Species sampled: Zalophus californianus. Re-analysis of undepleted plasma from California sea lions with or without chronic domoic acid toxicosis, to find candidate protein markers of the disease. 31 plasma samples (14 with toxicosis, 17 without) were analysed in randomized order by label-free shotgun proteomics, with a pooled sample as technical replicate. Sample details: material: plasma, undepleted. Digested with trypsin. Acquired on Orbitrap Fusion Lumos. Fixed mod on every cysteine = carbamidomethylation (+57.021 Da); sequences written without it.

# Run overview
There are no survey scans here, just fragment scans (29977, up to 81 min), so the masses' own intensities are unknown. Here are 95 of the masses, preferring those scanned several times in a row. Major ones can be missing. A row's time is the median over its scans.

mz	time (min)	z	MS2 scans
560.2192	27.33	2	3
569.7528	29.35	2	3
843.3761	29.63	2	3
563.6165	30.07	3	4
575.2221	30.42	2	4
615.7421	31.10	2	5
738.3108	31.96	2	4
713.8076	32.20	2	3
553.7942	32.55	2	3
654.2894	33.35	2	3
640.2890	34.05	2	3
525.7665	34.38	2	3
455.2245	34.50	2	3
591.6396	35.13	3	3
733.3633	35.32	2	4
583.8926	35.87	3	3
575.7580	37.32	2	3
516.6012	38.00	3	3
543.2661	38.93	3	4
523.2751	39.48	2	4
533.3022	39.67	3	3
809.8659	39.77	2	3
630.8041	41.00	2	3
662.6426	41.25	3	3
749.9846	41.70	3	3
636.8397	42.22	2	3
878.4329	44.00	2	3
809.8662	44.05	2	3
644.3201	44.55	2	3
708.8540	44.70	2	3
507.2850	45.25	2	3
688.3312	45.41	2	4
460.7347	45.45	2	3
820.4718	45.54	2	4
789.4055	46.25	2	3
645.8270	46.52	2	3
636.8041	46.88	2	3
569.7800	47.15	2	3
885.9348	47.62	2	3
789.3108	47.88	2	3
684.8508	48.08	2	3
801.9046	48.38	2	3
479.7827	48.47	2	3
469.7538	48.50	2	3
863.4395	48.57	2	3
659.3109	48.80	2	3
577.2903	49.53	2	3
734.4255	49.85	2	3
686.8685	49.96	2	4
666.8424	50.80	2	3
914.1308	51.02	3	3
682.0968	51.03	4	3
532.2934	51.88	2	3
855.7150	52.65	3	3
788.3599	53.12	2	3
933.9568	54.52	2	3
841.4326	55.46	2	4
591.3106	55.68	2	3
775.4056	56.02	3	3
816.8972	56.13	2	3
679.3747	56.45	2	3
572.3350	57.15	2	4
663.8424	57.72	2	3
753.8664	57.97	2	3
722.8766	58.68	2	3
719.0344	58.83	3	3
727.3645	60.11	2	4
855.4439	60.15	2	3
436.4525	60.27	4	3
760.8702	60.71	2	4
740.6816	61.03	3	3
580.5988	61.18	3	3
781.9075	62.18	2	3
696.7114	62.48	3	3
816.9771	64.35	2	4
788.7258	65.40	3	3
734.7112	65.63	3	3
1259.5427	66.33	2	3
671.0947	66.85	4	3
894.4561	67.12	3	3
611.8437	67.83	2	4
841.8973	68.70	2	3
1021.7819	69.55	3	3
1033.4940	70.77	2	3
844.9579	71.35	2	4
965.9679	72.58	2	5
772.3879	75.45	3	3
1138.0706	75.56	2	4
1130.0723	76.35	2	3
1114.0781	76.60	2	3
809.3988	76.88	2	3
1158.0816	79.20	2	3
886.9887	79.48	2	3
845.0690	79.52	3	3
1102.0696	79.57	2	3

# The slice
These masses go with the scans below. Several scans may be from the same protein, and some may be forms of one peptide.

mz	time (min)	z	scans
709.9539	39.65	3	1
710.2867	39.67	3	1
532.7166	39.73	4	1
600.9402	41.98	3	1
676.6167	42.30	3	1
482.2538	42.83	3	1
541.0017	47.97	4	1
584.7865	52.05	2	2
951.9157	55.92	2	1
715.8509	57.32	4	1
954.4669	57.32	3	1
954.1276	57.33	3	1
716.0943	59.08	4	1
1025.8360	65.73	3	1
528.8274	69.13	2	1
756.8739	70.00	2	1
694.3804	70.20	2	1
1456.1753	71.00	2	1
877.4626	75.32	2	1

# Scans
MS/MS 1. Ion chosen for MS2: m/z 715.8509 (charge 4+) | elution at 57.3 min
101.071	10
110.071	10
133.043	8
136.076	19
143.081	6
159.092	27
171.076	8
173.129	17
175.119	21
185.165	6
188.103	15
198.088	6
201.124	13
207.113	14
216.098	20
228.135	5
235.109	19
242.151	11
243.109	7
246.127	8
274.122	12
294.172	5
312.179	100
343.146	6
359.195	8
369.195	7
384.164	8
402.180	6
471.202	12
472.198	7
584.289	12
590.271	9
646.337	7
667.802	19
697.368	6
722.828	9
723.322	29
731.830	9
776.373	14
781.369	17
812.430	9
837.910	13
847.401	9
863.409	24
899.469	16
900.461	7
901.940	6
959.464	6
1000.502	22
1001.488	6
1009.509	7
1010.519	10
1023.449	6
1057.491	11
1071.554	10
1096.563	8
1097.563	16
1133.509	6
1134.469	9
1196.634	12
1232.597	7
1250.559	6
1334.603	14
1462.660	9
Proposed peptide: NTWSILQTNGALVQGGYGHSSVYDHR 99%
Assigned peaks:
101.071	10	Q immonium
110.071	10	H immonium
133.043	8	?
136.076	19	Y immonium
143.081	6	?
159.092	27	W immonium
171.076	8	?
173.129	17	int(SI-28)
175.119	21	y1
185.165	6	?
188.103	15	a2
198.088	6	b2-18
201.124	13	int(SI)
207.113	14	?
216.098	20	b2
228.135	5	int(VQ)
235.109	19	?
242.151	11	int(LQ)
243.109	7	int(NGA)
246.127	8	int(WS-28)
274.122	12	int(WS)
294.172	5	?
312.179	100	y2
343.146	6	?
359.195	8	?
369.195	7	?
384.164	8	b3-18
402.180	6	b3
471.202	12	b4-18
472.198	7	?
584.289	12	b5-18
590.271	9	y4
646.337	7	?
667.802	19	y12^2
697.368	6	b6-18
722.828	9	y13-18^2
723.322	29	y13-17^2
731.830	9	y13^2
776.373	14	y6
781.369	17	y14^2
812.430	9	?
837.910	13	y15^2
847.401	9	?
863.409	24	y7
899.469	16	?
900.461	7	?
901.940	6	y17^2
959.464	6	?
1000.502	22	?
1001.488	6	?
1009.509	7	?
1010.519	10	?
1023.449	6	?
1057.491	11	y9
1071.554	10	?
1096.563	8	?
1097.563	16	?
1133.509	6	?
1134.469	9	?
1196.634	12	?
1232.597	7	?
1250.559	6	?
1334.603	14	y12
1462.660	9	y13

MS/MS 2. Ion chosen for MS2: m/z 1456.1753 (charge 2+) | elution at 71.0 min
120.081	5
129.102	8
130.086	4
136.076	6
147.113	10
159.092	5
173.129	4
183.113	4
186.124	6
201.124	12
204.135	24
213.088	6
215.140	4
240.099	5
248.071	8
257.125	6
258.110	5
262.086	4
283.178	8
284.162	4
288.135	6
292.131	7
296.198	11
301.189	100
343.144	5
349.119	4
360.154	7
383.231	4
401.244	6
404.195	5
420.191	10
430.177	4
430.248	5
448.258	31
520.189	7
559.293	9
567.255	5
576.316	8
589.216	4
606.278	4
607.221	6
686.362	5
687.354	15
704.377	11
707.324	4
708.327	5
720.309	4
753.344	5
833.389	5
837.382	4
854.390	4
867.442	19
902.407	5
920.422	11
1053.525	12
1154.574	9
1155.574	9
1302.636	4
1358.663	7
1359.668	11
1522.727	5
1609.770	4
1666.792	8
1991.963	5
Proposed peptide: unknown

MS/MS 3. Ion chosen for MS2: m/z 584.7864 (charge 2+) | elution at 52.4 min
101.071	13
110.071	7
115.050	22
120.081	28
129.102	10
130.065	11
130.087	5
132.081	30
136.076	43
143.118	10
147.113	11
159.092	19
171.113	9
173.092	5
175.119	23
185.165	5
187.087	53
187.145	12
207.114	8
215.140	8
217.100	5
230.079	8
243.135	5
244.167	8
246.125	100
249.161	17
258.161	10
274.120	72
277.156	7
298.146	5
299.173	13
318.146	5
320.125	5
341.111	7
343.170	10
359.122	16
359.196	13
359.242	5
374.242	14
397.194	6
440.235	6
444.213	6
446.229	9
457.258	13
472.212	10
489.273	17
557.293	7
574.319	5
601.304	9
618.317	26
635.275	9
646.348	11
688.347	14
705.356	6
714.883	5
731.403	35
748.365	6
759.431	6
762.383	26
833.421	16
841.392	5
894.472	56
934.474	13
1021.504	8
Proposed peptide: SWYIEDNIK picked at isotope +1 99%
Assigned peaks:
101.071	13	?
110.071	7	?
115.050	22	?
120.081	28	?
129.102	10	y1-18
130.065	11	?
130.087	5	y1-17
132.081	30	?
136.076	43	Y immonium
143.118	10	?
147.113	11	y1
159.092	19	W immonium
171.113	9	?
173.092	5	?
175.119	23	?
185.165	5	?
187.087	53	?
187.145	12	?
207.114	8	?
215.140	8	int(IE-28)
217.100	5	?
230.079	8	int(DN)
243.135	5	int(IE)
244.167	8	?
246.125	100	a2
249.161	17	int(YI-28)
258.161	10	?
274.120	72	b2
277.156	7	int(YI)
298.146	5	?
299.173	13	?
318.146	5	?
320.125	5	?
341.111	7	int(EDN-18)
343.170	10	?
359.122	16	int(EDN)
359.196	13	?
359.242	5	?
374.242	14	y3
397.194	6	?
440.235	6	?
444.213	6	?
446.229	9	?
457.258	13	?
472.212	10	int(IEDN)
489.273	17	y4
557.293	7	?
574.319	5	?
601.304	9	?
618.317	26	y5
635.275	9	?
646.348	11	?
688.347	14	?
705.356	6	?
714.883	5	?
731.403	35	y6
748.365	6	?
759.431	6	?
762.383	26	?
833.421	16	?
841.392	5	?
894.472	56	y7
934.474	13	?
1021.504	8	?

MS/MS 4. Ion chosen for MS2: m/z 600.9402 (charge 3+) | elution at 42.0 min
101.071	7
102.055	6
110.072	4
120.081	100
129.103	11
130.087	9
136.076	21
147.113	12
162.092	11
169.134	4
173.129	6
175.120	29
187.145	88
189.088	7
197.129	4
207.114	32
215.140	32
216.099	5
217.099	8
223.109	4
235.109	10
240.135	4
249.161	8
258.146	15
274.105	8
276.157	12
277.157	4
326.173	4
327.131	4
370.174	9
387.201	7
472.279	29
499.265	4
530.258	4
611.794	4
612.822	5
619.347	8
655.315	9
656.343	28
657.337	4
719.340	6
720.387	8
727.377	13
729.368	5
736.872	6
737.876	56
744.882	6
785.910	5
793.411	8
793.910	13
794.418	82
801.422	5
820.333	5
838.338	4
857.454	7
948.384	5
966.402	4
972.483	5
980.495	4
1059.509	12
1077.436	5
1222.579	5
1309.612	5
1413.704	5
Proposed peptide: FSEGASYSDHTFPVEK 99%
Assigned peaks:
101.071	7	?
102.055	6	E immonium
110.072	4	H immonium
120.081	100	F immonium
129.103	11	y1-18
130.087	9	y1-17
136.076	21	Y immonium
147.113	12	y1
162.092	11	?
169.134	4	?
173.129	6	?
175.120	29	?
187.145	88	?
189.088	7	?
197.129	4	?
207.114	32	a2
215.140	32	?
216.099	5	int(GAS)
217.099	8	b2-18
223.109	4	?
235.109	10	b2
240.135	4	?
249.161	8	?
258.146	15	y2-18
274.105	8	int(SEG)
276.157	12	y2
277.157	4	?
326.173	4	int(PVE)
327.131	4	?
370.174	9	?
387.201	7	?
472.279	29	y4
499.265	4	?
530.258	4	y9^2
611.794	4	y10^2
612.822	5	?
619.347	8	y5
655.315	9	y11^2
656.343	28	?
657.337	4	?
719.340	6	y13^2
720.387	8	?
727.377	13	?
729.368	5	?
736.872	6	?
737.876	56	?
744.882	6	?
785.910	5	?
793.411	8	?
793.910	13	?
794.418	82	?
801.422	5	?
820.333	5	?
838.338	4	?
857.454	7	y7
948.384	5	?
966.402	4	?
972.483	5	y8
980.495	4	?
1059.509	12	y9
1077.436	5	?
1222.579	5	y10
1309.612	5	y11
1413.704	5	?

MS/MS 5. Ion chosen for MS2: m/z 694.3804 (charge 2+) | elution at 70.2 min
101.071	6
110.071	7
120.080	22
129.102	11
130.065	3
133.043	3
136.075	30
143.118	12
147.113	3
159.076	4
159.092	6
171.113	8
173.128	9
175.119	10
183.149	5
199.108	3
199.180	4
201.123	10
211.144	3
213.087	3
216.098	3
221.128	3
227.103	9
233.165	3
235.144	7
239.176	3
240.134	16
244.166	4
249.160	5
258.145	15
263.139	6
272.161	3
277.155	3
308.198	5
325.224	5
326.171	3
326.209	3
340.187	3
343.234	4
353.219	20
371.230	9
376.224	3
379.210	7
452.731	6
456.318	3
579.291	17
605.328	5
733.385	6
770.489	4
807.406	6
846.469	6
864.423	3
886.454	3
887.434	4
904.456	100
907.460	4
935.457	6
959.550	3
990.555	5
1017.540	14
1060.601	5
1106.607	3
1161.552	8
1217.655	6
Proposed peptide: GISLLPLDAEGFR 99%
Assigned peaks:
101.071	6	?
110.071	7	?
120.080	22	F immonium
129.102	11	?
130.065	3	?
133.043	3	?
136.075	30	?
143.118	12	a2
147.113	3	?
159.076	4	?
159.092	6	?
171.113	8	b2
173.128	9	int(IS-28)
175.119	10	y1
183.149	5	int(LP-28)
199.108	3	?
199.180	4	?
201.123	10	int(IS)
211.144	3	int(LP)
213.087	3	?
216.098	3	?
221.128	3	?
227.103	9	?
233.165	3	?
235.144	7	?
239.176	3	?
240.134	16	b3-18
244.166	4	?
249.160	5	?
258.145	15	b3
263.139	6	?
272.161	3	?
277.155	3	?
308.198	5	?
325.224	5	?
326.171	3	int(PLD)
326.209	3	?
340.187	3	?
343.234	4	a4
353.219	20	b4-18
371.230	9	b4
376.224	3	?
379.210	7	y3
452.731	6	y8^2
456.318	3	?
579.291	17	y5
605.328	5	?
733.385	6	?
770.489	4	?
807.406	6	y7
846.469	6	?
864.423	3	?
886.454	3	?
887.434	4	y8-17
904.456	100	y8
907.460	4	?
935.457	6	?
959.550	3	?
990.555	5	?
1017.540	14	y9
1060.601	5	?
1106.607	3	?
1161.552	8	?
1217.655	6	y11

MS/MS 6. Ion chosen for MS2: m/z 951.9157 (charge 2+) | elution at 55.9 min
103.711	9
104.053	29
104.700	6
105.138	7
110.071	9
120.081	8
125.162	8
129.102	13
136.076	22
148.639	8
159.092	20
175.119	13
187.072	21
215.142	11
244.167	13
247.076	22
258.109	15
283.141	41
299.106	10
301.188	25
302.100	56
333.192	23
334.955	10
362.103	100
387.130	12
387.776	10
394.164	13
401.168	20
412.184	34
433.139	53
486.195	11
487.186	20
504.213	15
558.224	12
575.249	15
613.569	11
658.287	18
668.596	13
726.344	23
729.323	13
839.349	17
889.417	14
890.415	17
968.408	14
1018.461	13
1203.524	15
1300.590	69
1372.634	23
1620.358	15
Proposed peptide: MDDAVAPGQEYTYEWK 99%
Assigned peaks:
103.711	9	?
104.053	29	M immonium
104.700	6	?
105.138	7	?
110.071	9	?
120.081	8	?
125.162	8	?
129.102	13	y1-18
136.076	22	Y immonium
148.639	8	?
159.092	20	W immonium
175.119	13	?
187.072	21	int(DA)
215.142	11	?
244.167	13	?
247.076	22	b2
258.109	15	int(QE)
283.141	41	int(PGQ)
299.106	10	?
301.188	25	?
302.100	56	int(DDA)
333.192	23	y2
334.955	10	?
362.103	100	b3
387.130	12	?
387.776	10	?
394.164	13	int(EYT)
401.168	20	int(DDAV)
412.184	34	int(PGQE)
433.139	53	b4
486.195	11	?
487.186	20	?
504.213	15	?
558.224	12	?
575.249	15	int(PGQEY)
613.569	11	?
658.287	18	?
668.596	13	?
726.344	23	y5
729.323	13	?
839.349	17	?
889.417	14	y6
890.415	17	?
968.408	14	?
1018.461	13	y7
1203.524	15	y9
1300.590	69	y10
1372.634	23	?
1620.358	15	?

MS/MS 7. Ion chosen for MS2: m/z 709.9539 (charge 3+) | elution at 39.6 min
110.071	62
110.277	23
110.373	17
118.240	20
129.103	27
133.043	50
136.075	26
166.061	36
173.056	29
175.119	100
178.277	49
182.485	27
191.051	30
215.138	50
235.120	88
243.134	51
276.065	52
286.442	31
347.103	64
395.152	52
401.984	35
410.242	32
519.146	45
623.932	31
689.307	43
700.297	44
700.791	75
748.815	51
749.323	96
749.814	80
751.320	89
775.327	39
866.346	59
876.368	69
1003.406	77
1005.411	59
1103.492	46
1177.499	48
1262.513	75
Proposed peptide: GDACDIPHCVHDCGFPDR 99%
Assigned peaks:
110.071	62	H immonium
110.277	23	?
110.373	17	?
118.240	20	?
129.103	27	?
133.043	50	C(cam) immonium
136.075	26	?
166.061	36	?
173.056	29	b2
175.119	100	y1
178.277	49	?
182.485	27	?
191.051	30	?
215.138	50	?
235.120	88	?
243.134	51	?
276.065	52	?
286.442	31	?
347.103	64	int(DAC)
395.152	52	int(PHC)
401.984	35	?
410.242	32	?
519.146	45	b5
623.932	31	?
689.307	43	?
700.297	44	y11^2
700.791	75	?
748.815	51	y12^2
749.323	96	?
749.814	80	?
751.320	89	y6
775.327	39	?
866.346	59	b8
876.368	69	?
1003.406	77	y8
1005.411	59	?
1103.492	46	?
1177.499	48	?
1262.513	75	b11

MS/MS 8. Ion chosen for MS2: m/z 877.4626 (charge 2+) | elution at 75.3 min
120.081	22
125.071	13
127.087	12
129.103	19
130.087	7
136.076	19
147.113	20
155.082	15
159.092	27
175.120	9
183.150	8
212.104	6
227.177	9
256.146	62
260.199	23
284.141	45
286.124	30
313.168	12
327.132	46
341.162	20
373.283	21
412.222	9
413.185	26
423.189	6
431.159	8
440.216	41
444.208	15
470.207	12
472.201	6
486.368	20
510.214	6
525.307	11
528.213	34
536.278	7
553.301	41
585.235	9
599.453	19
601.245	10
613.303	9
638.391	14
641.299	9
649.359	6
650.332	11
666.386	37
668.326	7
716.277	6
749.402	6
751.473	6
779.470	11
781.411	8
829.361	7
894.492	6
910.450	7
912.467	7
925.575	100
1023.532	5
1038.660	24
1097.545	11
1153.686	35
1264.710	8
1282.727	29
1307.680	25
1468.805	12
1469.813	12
Proposed peptide: MGPWEDLPNDLLLLK 99%
Assigned peaks:
120.081	22	?
125.071	13	?
127.087	12	?
129.103	19	y1-18
130.087	7	y1-17
136.076	19	?
147.113	20	y1
155.082	15	?
159.092	27	W immonium
175.120	9	?
183.150	8	?
212.104	6	?
227.177	9	?
256.146	62	?
260.199	23	y2
284.141	45	?
286.124	30	b3
313.168	12	?
327.132	46	int(PND)
341.162	20	int(GPW)
373.283	21	y3
412.222	9	?
413.185	26	int(PWE)
423.189	6	?
431.159	8	int(WED)
440.216	41	int(DLPN)
444.208	15	a4
470.207	12	int(GPWE)
472.201	6	b4
486.368	20	y4
510.214	6	?
525.307	11	?
528.213	34	int(PWED)
536.278	7	?
553.301	41	int(PNDLL)
585.235	9	?
599.453	19	y5
601.245	10	b5
613.303	9	?
638.391	14	?
641.299	9	int(PWEDL)
649.359	6	?
650.332	11	?
666.386	37	int(PNDLLL)
668.326	7	?
716.277	6	b6
749.402	6	?
751.473	6	?
779.470	11	?
781.411	8	?
829.361	7	b7
894.492	6	?
910.450	7	?
912.467	7	?
925.575	100	y8
1023.532	5	?
1038.660	24	y9
1097.545	11	?
1153.686	35	y10
1264.710	8	y11-18
1282.727	29	y11
1307.680	25	?
1468.805	12	y12
1469.813	12	y12 isotope

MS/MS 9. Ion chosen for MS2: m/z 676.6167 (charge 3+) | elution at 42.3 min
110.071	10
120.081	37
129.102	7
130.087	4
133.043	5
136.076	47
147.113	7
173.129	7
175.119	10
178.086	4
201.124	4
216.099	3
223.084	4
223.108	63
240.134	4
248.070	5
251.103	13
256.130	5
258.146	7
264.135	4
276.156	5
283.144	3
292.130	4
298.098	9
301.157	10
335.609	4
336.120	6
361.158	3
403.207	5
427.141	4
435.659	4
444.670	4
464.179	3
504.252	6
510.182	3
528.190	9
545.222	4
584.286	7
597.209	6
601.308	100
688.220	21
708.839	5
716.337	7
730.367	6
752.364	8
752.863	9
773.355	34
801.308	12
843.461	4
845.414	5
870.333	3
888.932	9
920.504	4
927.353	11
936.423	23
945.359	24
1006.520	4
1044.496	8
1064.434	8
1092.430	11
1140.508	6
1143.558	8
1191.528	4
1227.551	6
Proposed peptide: HCETCISGFYGDPTNGGR 99%
Assigned peaks:
110.071	10	H immonium
120.081	37	F immonium
129.102	7	?
130.087	4	?
133.043	5	C(cam) immonium
136.076	47	Y immonium
147.113	7	?
173.129	7	int(IS-28)
175.119	10	y1
178.086	4	?
201.124	4	int(IS)
216.099	3	int(TN)
223.084	4	?
223.108	63	?
240.134	4	int(ISG-18)
248.070	5	?
251.103	13	?
256.130	5	?
258.146	7	int(ISG)
264.135	4	?
276.156	5	?
283.144	3	?
292.130	4	int(SGF)
298.098	9	b2
301.157	10	y6^2
335.609	4	b5-18^2
336.120	6	int(YGD)
361.158	3	int(CIS)
403.207	5	y4
427.141	4	b3
435.659	4	b7-18^2
444.670	4	b7^2
464.179	3	b8-18^2
504.252	6	y5
510.182	3	b4-18
528.190	9	b4
545.222	4	?
584.286	7	y6-17
597.209	6	?
601.308	100	y6
688.220	21	b5
708.839	5	?
716.337	7	y7
730.367	6	?
752.364	8	?
752.863	9	?
773.355	34	y8
801.308	12	b6
843.461	4	?
845.414	5	?
870.333	3	b15^2
888.932	9	?
920.504	4	?
927.353	11	?
936.423	23	y9
945.359	24	b8
1006.520	4	?
1044.496	8	?
1064.434	8	a9
1092.430	11	b9
1140.508	6	y11
1143.558	8	?
1191.528	4	?
1227.551	6	y12

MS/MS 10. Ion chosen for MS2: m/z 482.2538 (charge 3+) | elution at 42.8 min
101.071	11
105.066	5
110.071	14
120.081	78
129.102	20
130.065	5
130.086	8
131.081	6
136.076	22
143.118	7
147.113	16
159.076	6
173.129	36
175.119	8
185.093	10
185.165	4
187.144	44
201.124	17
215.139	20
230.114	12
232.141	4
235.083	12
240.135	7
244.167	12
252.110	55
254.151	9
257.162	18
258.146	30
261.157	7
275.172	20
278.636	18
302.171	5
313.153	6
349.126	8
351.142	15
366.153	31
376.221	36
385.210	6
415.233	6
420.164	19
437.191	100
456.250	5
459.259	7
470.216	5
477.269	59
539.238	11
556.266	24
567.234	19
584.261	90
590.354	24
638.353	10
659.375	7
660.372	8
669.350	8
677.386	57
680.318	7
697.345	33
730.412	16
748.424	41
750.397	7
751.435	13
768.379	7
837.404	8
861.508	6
Proposed peptide: NHNAFLASLTTQK 90%
Assigned peaks:
101.071	11	Q immonium
105.066	5	?
110.071	14	H immonium
120.081	78	F immonium
129.102	20	y1-18
130.065	5	?
130.086	8	y1-17
131.081	6	int(AS-28)
136.076	22	?
143.118	7	?
147.113	16	y1
159.076	6	int(AS)
173.129	36	int(SL-28)
175.119	8	?
185.093	10	?
185.165	4	?
187.144	44	int(LT-28)
201.124	17	int(SL)
215.139	20	int(LT)
230.114	12	int(TQ)
232.141	4	?
235.083	12	b2-17
240.135	7	?
244.167	12	?
252.110	55	b2
254.151	9	?
257.162	18	y2-18
258.146	30	y2-17
261.157	7	?
275.172	20	y2
278.636	18	?
302.171	5	int(SLT)
313.153	6	?
349.126	8	b3-17
351.142	15	?
366.153	31	b3
376.221	36	y3
385.210	6	?
415.233	6	?
420.164	19	b4-17
437.191	100	b4
456.250	5	?
459.259	7	y4-18
470.216	5	int(HNAF)
477.269	59	y4
539.238	11	?
556.266	24	a5
567.234	19	b5-17
584.261	90	b5
590.354	24	y5
638.353	10	?
659.375	7	y6-18
660.372	8	?
669.350	8	a6
677.386	57	y6
680.318	7	b6-17
697.345	33	b6
730.412	16	y7-18
748.424	41	y7
750.397	7	?
751.435	13	?
768.379	7	b7
837.404	8	b8-18
861.508	6	y8

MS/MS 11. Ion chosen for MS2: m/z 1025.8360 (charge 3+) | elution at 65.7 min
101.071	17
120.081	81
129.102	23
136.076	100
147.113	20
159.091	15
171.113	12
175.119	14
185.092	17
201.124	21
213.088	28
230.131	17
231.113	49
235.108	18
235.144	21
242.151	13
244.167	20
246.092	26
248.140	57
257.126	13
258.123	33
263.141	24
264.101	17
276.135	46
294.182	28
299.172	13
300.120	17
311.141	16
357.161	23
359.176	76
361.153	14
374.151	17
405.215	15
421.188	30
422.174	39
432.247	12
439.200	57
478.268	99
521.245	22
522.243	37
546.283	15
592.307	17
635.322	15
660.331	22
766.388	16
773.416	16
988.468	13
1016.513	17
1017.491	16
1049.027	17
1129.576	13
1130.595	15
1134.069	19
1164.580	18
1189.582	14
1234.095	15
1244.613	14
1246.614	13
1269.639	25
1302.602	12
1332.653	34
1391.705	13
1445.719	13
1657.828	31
Proposed peptide: QFYVAAQ(deam)GISWNYRPEPTSLSSNPSFK 65%; QFYVAAQGISWN(deam)YRPEPTSLSSNPSFK 10%; QFYVAAQGISWNYRPEPTSLSSNPSFK picked at isotope +1 10%
Assigned peaks (best match):
101.071	17	a1
120.081	81	F immonium
129.102	23	y1-18
136.076	100	Y immonium
147.113	20	y1
159.091	15	W immonium
171.113	12	int(VA)
175.119	14	?
185.092	17	int(PS)
201.124	21	int(IS)
213.088	28	?
230.131	17	?
231.113	49	?
235.108	18	int(SF)
235.144	21	int(YV-28)
242.151	13	int(VAA)
244.167	20	?
246.092	26	?
248.140	57	a2
257.126	13	?
258.123	33	b2-18
263.141	24	int(YV)
264.101	17	?
276.135	46	b2
294.182	28	y2
299.172	13	?
300.120	17	?
311.141	16	int(FY)
357.161	23	?
359.176	76	?
361.153	14	?
374.151	17	?
405.215	15	int(YVAA)
421.188	30	b3-18
422.174	39	b3-17
432.247	12	?
439.200	57	b3
478.268	99	y4
521.245	22	b4-17
522.243	37	?
546.283	15	?
592.307	17	y5
635.322	15	?
660.331	22	?
766.388	16	y7
773.416	16	?
988.468	13	?
1016.513	17	?
1017.491	16	?
1049.027	17	?
1129.576	13	?
1130.595	15	?
1134.069	19	y20^2
1164.580	18	y11
1189.582	14	y21-18^2
1234.095	15	y22^2
1244.613	14	?
1246.614	13	?
1269.639	25	y23^2
1302.602	12	?
1332.653	34	?
1391.705	13	?
1445.719	13	?
1657.828	31	?

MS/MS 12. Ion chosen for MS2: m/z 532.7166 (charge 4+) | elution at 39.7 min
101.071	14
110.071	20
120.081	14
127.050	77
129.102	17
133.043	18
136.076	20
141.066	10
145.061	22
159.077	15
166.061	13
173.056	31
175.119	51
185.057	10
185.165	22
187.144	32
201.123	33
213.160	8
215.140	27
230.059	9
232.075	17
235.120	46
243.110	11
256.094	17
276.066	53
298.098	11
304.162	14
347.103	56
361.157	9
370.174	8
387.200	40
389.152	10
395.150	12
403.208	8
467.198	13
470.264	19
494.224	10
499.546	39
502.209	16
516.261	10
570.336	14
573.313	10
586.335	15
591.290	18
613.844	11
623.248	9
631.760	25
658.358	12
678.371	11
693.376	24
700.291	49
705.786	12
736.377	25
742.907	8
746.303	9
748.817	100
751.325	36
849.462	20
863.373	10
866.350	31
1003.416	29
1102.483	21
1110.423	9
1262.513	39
Same neutral mass as scan 7, in a different charge state and at about the same time. Shared peaks include that scan's b2, b8, b11, y1, y6, y8, y11^2 and y12^2.
Proposed peptide: GDACDIPHCVHDCGFPDR 99%
Assigned peaks:
101.071	14	?
110.071	20	H immonium
120.081	14	F immonium
127.050	77	?
129.102	17	?
133.043	18	C(cam) immonium
136.076	20	?
141.066	10	?
145.061	22	a2
159.077	15	?
166.061	13	?
173.056	31	b2
175.119	51	y1
185.057	10	?
185.165	22	?
187.144	32	?
201.123	33	?
213.160	8	?
215.140	27	?
230.059	9	?
232.075	17	int(AC)
235.120	46	int(PH)
243.110	11	?
256.094	17	?
276.066	53	int(CD)
298.098	11	int(HC)
304.162	14	?
347.103	56	int(DAC)
361.157	9	?
370.174	8	y3-17
387.200	40	y3
389.152	10	int(CDI)
395.150	12	int(PHC)
403.208	8	?
467.198	13	y11^3
470.264	19	?
494.224	10	int(PHCV)
499.546	39	y12^3
502.209	16	y8^2
516.261	10	y4-18
570.336	14	?
573.313	10	?
586.335	15	?
591.290	18	y5
613.844	11	?
623.248	9	y10-17^2
631.760	25	b11^2
658.358	12	?
678.371	11	?
693.376	24	?
700.291	49	y11^2
705.786	12	?
736.377	25	?
742.907	8	?
746.303	9	int(PHCVHD)
748.817	100	y12^2
751.325	36	y6
849.462	20	?
863.373	10	?
866.350	31	b8
1003.416	29	y8
1102.483	21	y9
1110.423	9	?
1262.513	39	b11

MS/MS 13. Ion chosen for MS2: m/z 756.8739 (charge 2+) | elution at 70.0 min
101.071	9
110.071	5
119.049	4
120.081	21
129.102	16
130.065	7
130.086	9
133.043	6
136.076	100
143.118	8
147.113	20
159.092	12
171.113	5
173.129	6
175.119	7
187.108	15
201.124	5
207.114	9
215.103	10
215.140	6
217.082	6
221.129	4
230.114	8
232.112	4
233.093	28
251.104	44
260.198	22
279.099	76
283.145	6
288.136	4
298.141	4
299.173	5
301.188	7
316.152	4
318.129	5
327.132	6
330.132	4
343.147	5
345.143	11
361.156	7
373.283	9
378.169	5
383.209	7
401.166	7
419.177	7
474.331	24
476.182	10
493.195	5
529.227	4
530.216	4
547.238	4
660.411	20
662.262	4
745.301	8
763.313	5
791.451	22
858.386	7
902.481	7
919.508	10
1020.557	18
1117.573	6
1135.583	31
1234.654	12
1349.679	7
Proposed peptide: YDVDTQMWTILK 99%
Assigned peaks:
101.071	9	Q immonium
110.071	5	?
119.049	4	?
120.081	21	?
129.102	16	y1-18
130.065	7	?
130.086	9	y1-17
133.043	6	?
136.076	100	Y immonium
143.118	8	?
147.113	20	y1
159.092	12	W immonium
171.113	5	?
173.129	6	?
175.119	7	?
187.108	15	int(DV-28)
201.124	5	?
207.114	9	?
215.103	10	int(DV)
215.140	6	int(TI)
217.082	6	int(DT)
221.129	4	?
230.114	8	int(TQ)
232.112	4	?
233.093	28	?
251.104	44	a2
260.198	22	y2
279.099	76	b2
283.145	6	?
288.136	4	int(WT)
298.141	4	int(VDT-18)
299.173	5	?
301.188	7	?
316.152	4	int(VDT)
318.129	5	int(MW)
327.132	6	int(DTQ-18)
330.132	4	int(DVD)
343.147	5	int(TQM-18)
345.143	11	int(DTQ)
361.156	7	int(TQM)
373.283	9	y3
378.169	5	b3
383.209	7	?
401.166	7	int(MWT-18)
419.177	7	int(MWT)
474.331	24	y4
476.182	10	int(DTQM)
493.195	5	b4
529.227	4	?
530.216	4	?
547.238	4	int(TQMW)
660.411	20	y5
662.262	4	?
745.301	8	?
763.313	5	?
791.451	22	y6
858.386	7	?
902.481	7	y7-17
919.508	10	y7
1020.557	18	y8
1117.573	6	y9-18
1135.583	31	y9
1234.654	12	y10
1349.679	7	y11

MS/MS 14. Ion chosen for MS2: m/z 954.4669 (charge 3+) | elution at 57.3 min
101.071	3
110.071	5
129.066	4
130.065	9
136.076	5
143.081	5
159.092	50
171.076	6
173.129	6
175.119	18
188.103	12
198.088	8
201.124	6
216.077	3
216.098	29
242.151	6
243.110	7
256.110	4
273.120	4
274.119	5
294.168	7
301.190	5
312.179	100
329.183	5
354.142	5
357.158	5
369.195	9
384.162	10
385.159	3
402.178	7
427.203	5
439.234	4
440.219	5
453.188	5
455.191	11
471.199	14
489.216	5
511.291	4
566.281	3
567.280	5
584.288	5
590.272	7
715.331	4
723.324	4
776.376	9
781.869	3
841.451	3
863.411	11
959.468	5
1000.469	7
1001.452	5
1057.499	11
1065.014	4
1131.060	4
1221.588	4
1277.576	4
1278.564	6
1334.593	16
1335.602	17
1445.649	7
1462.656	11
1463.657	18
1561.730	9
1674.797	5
Proposed peptide: NTWSILQTNGALVQGGYGHSSVYDHR picked at isotope +1 90%; NTWSILQTN(deam)GALVQGGYGHSSVYDHR 5%
Assigned peaks (best match):
101.071	3	Q immonium
110.071	5	H immonium
129.066	4	int(GA)
130.065	9	?
136.076	5	Y immonium
143.081	5	?
159.092	50	W immonium
171.076	6	?
173.129	6	int(SI-28)
175.119	18	y1
188.103	12	a2
198.088	8	b2-18
201.124	6	int(SI)
216.077	3	?
216.098	29	b2
242.151	6	int(LQ)
243.110	7	int(NGA)
256.110	4	int(WS-18)
273.120	4	int(TNG)
274.119	5	int(WS)
294.168	7	y2-18
301.190	5	?
312.179	100	y2
329.183	5	?
354.142	5	?
357.158	5	?
369.195	9	?
384.162	10	b3-18
385.159	3	b3-17
402.178	7	b3
427.203	5	y3
439.234	4	?
440.219	5	?
453.188	5	?
455.191	11	?
471.199	14	b4-18
489.216	5	b4
511.291	4	?
566.281	3	?
567.280	5	?
584.288	5	b5-18
590.272	7	y4
715.331	4	?
723.324	4	y13-17^2
776.376	9	y6
781.869	3	?
841.451	3	?
863.411	11	y7
959.468	5	?
1000.469	7	y8
1001.452	5	?
1057.499	11	y9
1065.014	4	y20-17^2
1131.060	4	?
1221.588	4	y23-17^2
1277.576	4	y11
1278.564	6	?
1334.593	16	y12
1335.602	17	y12 isotope
1445.649	7	y13-17
1462.656	11	y13
1463.657	18	y13 isotope
1561.730	9	y14
1674.797	5	y15

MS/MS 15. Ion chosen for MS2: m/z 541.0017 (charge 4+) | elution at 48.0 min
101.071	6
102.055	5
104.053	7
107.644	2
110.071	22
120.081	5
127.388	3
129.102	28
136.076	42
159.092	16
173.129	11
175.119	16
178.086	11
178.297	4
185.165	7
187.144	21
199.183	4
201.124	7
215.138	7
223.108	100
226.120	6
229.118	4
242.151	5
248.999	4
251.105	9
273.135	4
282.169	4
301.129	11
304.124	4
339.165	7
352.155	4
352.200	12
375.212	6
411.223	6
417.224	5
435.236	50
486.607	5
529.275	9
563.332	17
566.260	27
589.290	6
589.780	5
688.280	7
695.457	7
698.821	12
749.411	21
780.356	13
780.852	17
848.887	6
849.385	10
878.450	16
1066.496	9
Proposed peptide: SYTIHYSDQGMEWKPYR 99%
Assigned peaks:
101.071	6	Q immonium
102.055	5	E immonium
104.053	7	M immonium
107.644	2	?
110.071	22	H immonium
120.081	5	?
127.388	3	?
129.102	28	?
136.076	42	Y immonium
159.092	16	W immonium
173.129	11	?
175.119	16	y1
178.086	11	?
178.297	4	?
185.165	7	?
187.144	21	int(TI-28)
199.183	4	?
201.124	7	?
215.138	7	int(TI)
223.108	100	a2
226.120	6	?
229.118	4	?
242.151	5	?
248.999	4	?
251.105	9	b2
273.135	4	int(HY-28)
282.169	4	y4^2
301.129	11	int(HY)
304.124	4	?
339.165	7	?
352.155	4	b3
352.200	12	int(TIH)
375.212	6	y5^2
411.223	6	?
417.224	5	y3-18
435.236	50	y3
486.607	5	?
529.275	9	?
563.332	17	y4
566.260	27	y13^3
589.290	6	?
589.780	5	?
688.280	7	?
695.457	7	?
698.821	12	y11^2
749.411	21	y5
780.356	13	y12^2
780.852	17	y12^2 isotope
848.887	6	y13^2
849.385	10	y13^2 isotope
878.450	16	y6
1066.496	9	y8

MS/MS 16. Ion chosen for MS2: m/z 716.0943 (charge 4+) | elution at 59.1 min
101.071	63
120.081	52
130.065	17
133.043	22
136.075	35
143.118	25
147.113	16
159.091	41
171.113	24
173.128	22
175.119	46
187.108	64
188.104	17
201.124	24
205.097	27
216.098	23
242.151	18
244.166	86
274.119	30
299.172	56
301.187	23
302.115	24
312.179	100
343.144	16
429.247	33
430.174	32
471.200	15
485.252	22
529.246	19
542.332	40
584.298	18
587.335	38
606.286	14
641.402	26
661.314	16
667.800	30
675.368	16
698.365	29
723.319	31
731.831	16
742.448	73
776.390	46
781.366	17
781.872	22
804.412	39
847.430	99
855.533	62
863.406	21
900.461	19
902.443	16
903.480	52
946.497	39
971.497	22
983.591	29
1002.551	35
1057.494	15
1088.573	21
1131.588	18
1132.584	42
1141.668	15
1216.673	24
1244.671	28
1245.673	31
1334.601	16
Against scan 1, the neutral mass is about 0.97 Da heavier. Recurring here: that scan's y1, y2, y7, y9, y12, y12^2, y13^2 and y14^2.
Proposed peptide: NTWSILQTN(deam)GALVQGGYGHSSVYDHR 85%; NTWSILQ(deam)TNGALVQGGYGHSSVYDHR 5%
Assigned peaks (best match):
101.071	63	Q immonium
120.081	52	?
130.065	17	?
133.043	22	?
136.075	35	Y immonium
143.118	25	?
147.113	16	?
159.091	41	W immonium
171.113	24	?
173.128	22	?
175.119	46	y1
187.108	64	?
188.104	17	a2
201.124	24	?
205.097	27	?
216.098	23	b2
242.151	18	int(GAL)
244.166	86	?
274.119	30	?
299.172	56	?
301.187	23	?
302.115	24	?
312.179	100	y2
343.144	16	?
429.247	33	?
430.174	32	?
471.200	15	b4-18
485.252	22	?
529.246	19	y9^2
542.332	40	?
584.298	18	?
587.335	38	?
606.286	14	?
641.402	26	?
661.314	16	?
667.800	30	y12^2
675.368	16	?
698.365	29	?
723.319	31	y13-17^2
731.831	16	y13^2
742.448	73	?
776.390	46	?
781.366	17	y14^2
781.872	22	y14^2 isotope
804.412	39	?
847.430	99	?
855.533	62	?
863.406	21	y7
900.461	19	?
902.443	16	?
903.480	52	?
946.497	39	?
971.497	22	?
983.591	29	?
1002.551	35	?
1057.494	15	y9
1088.573	21	?
1131.588	18	?
1132.584	42	?
1141.668	15	?
1216.673	24	?
1244.671	28	?
1245.673	31	?
1334.601	16	y12

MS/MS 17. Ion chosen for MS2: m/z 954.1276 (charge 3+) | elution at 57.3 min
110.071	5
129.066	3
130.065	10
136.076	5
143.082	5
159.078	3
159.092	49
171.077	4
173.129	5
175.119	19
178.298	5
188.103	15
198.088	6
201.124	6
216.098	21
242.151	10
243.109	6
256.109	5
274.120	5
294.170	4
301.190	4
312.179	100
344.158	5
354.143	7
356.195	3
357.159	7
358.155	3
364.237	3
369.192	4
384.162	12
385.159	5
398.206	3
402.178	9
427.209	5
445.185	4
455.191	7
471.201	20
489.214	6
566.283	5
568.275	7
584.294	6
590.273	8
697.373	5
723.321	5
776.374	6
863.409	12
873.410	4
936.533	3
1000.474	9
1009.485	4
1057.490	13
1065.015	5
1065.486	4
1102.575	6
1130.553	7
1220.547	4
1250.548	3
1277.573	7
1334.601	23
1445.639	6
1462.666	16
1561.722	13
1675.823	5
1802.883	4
The same neutral mass as scan 1, in a different charge state and at about the same time. Recurring here: that scan's y1, y2, y4, y6, y7, y9, y12 and y13.
Proposed peptide: NTWSILQTNGALVQGGYGHSSVYDHR 99%
Assigned peaks:
110.071	5	H immonium
129.066	3	int(GA)
130.065	10	?
136.076	5	Y immonium
143.082	5	?
159.078	3	?
159.092	49	W immonium
171.077	4	?
173.129	5	int(SI-28)
175.119	19	y1
178.298	5	?
188.103	15	a2
198.088	6	b2-18
201.124	6	int(SI)
216.098	21	b2
242.151	10	int(LQ)
243.109	6	int(NGA)
256.109	5	int(WS-18)
274.120	5	int(WS)
294.170	4	y2-18
301.190	4	?
312.179	100	y2
344.158	5	int(QTN)
354.143	7	?
356.195	3	int(NGAL)
357.159	7	?
358.155	3	int(YGH)
364.237	3	?
369.192	4	?
384.162	12	b3-18
385.159	5	b3-17
398.206	3	?
402.178	9	b3
427.209	5	y3
445.185	4	int(YGHS)
455.191	7	?
471.201	20	b4-18
489.214	6	b4
566.283	5	?
568.275	7	?
584.294	6	b5-18
590.273	8	y4
697.373	5	b6-18
723.321	5	y13-17^2
776.374	6	y6
863.409	12	y7
873.410	4	?
936.533	3	?
1000.474	9	y8
1009.485	4	y19^2
1057.490	13	y9
1065.015	5	y20-17^2
1065.486	4	?
1102.575	6	?
1130.553	7	?
1220.547	4	y10
1250.548	3	?
1277.573	7	y11
1334.601	23	y12
1445.639	6	y13-17
1462.666	16	y13
1561.722	13	y14
1675.823	5	?
1802.883	4	y17

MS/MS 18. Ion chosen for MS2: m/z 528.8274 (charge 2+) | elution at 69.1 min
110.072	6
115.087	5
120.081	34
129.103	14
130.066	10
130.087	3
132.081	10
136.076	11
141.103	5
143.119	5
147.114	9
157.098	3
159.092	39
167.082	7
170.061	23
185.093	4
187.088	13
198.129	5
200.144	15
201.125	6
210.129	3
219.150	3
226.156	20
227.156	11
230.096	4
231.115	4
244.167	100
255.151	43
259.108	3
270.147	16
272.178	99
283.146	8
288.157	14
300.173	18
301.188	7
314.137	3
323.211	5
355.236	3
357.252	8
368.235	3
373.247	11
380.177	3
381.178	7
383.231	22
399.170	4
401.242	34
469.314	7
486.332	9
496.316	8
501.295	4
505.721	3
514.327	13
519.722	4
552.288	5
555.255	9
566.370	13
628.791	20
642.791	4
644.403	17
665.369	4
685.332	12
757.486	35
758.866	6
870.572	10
Proposed peptide: WIISSLIPK 99%
Assigned peaks:
110.072	6	?
115.087	5	?
120.081	34	?
129.103	14	y1-18
130.066	10	?
130.087	3	y1-17
132.081	10	?
136.076	11	?
141.103	5	?
143.119	5	?
147.114	9	y1
157.098	3	?
159.092	39	W immonium
167.082	7	?
170.061	23	?
185.093	4	?
187.088	13	?
198.129	5	?
200.144	15	?
201.125	6	int(IS)
210.129	3	?
219.150	3	?
226.156	20	y2-18
227.156	11	y4-17^2
230.096	4	?
231.115	4	?
244.167	100	y2
255.151	43	?
259.108	3	?
270.147	16	int(ISS-18)
272.178	99	a2
283.146	8	?
288.157	14	int(ISS)
300.173	18	b2
301.188	7	?
314.137	3	?
323.211	5	?
355.236	3	?
357.252	8	y3
368.235	3	?
373.247	11	?
380.177	3	?
381.178	7	?
383.231	22	?
399.170	4	?
401.242	34	int(IISS)
469.314	7	?
486.332	9	?
496.316	8	?
501.295	4	?
505.721	3	?
514.327	13	?
519.722	4	?
552.288	5	?
555.255	9	?
566.370	13	?
628.791	20	?
642.791	4	?
644.403	17	y6
665.369	4	?
685.332	12	?
757.486	35	y7
758.866	6	?
870.572	10	y8

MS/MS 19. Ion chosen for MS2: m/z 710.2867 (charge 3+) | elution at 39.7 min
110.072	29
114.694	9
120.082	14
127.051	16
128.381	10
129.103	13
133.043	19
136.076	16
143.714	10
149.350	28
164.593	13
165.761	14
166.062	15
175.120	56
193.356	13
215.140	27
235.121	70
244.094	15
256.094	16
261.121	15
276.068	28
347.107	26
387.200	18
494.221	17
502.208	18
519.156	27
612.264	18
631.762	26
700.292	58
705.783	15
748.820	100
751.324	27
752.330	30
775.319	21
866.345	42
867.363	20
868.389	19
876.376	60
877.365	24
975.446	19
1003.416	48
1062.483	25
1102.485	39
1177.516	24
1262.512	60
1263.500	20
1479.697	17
Proposed peptide: GDACDIPHCVHDCGFPDR picked at isotope +1 99%
Assigned peaks:
110.072	29	H immonium
114.694	9	?
120.082	14	F immonium
127.051	16	?
128.381	10	?
129.103	13	?
133.043	19	C(cam) immonium
136.076	16	?
143.714	10	?
149.350	28	?
164.593	13	?
165.761	14	?
166.062	15	?
175.120	56	y1
193.356	13	?
215.140	27	?
235.121	70	int(PH)
244.094	15	b3
256.094	16	?
261.121	15	?
276.068	28	int(CD)
347.107	26	?
387.200	18	y3
494.221	17	int(PHCV)
502.208	18	y8^2
519.156	27	b5
612.264	18	?
631.762	26	b11^2
700.292	58	y11^2
705.783	15	?
748.820	100	y12^2
751.324	27	y6
752.330	30	y6 isotope
775.319	21	?
866.345	42	b8
867.363	20	?
868.389	19	?
876.376	60	?
877.365	24	?
975.446	19	?
1003.416	48	y8
1062.483	25	?
1102.485	39	y9
1177.516	24	?
1262.512	60	b11
1263.500	20	?
1479.697	17	?

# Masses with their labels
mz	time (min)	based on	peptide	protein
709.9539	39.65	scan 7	GDACDIPHCVHDCGFPDR	ATRN
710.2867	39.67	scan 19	GDACDIPHCVHDCGFPDR picked at isotope +1	ATRN
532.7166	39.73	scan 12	GDACDIPHCVHDCGFPDR	ATRN
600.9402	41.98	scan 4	FSEGASYSDHTFPVEK	Coagulation factor V (A0A6P9EYS1)
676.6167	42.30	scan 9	HCETCISGFYGDPTNGGR	ATRN
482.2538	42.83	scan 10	NHNAFLASLTTQK	ATRN
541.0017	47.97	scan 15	SYTIHYSDQGMEWKPYR	Coagulation factor V (A0A6P9EYS1)
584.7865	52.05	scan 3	SWYIEDNIK picked at isotope +1	Coagulation factor V (A0A6P9EYS1)
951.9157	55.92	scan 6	MDDAVAPGQEYTYEWK	Coagulation factor V (A0A6P9EYS1)
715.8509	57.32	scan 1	NTWSILQTNGALVQGGYGHSSVYDHR	ATRN
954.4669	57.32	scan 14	NTWSILQTNGALVQGGYGHSSVYDHR picked at isotope +1	ATRN
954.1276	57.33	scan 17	NTWSILQTNGALVQGGYGHSSVYDHR	ATRN
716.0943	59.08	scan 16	NTWSILQTN(deam)GALVQGGYGHSSVYDHR	ATRN
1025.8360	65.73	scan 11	QFYVAAQ(deam)GISWNYRPEPTSLSSNPSFK (uncertain)	Coagulation factor V (A0A6P9EYS1)
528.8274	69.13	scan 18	WIISSLIPK	Coagulation factor V (A0A6P9EYS1)
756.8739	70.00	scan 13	YDVDTQMWTILK	ATRN
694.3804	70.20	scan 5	GISLLPLDAEGFR	Coagulation factor V (A0A6P9EYS1)
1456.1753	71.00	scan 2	unassigned	-
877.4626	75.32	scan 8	MGPWEDLPNDLLLLK	Coagulation factor V (A0A6P9EYS1)

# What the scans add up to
- Scans 1, 7, 9, 10, 12, 13, 14, 16, 17 and 19: 5 peptides of Attractin (ATRN, A0A6J2F6F0). These scans cover residues 270-287, 476-501, 528-539, 809-821 and 1079-1096 of its 1420 residues.
- Scans 3, 4, 5, 6, 8, 11, 15 and 18: 8 peptides of Coagulation factor V (F5, A0A6P9EYS1). These scans cover residues 33-59, 119-150, 303-311, 552-560, 844-856, 902-916 and 2250-2266 of its 2322 residues.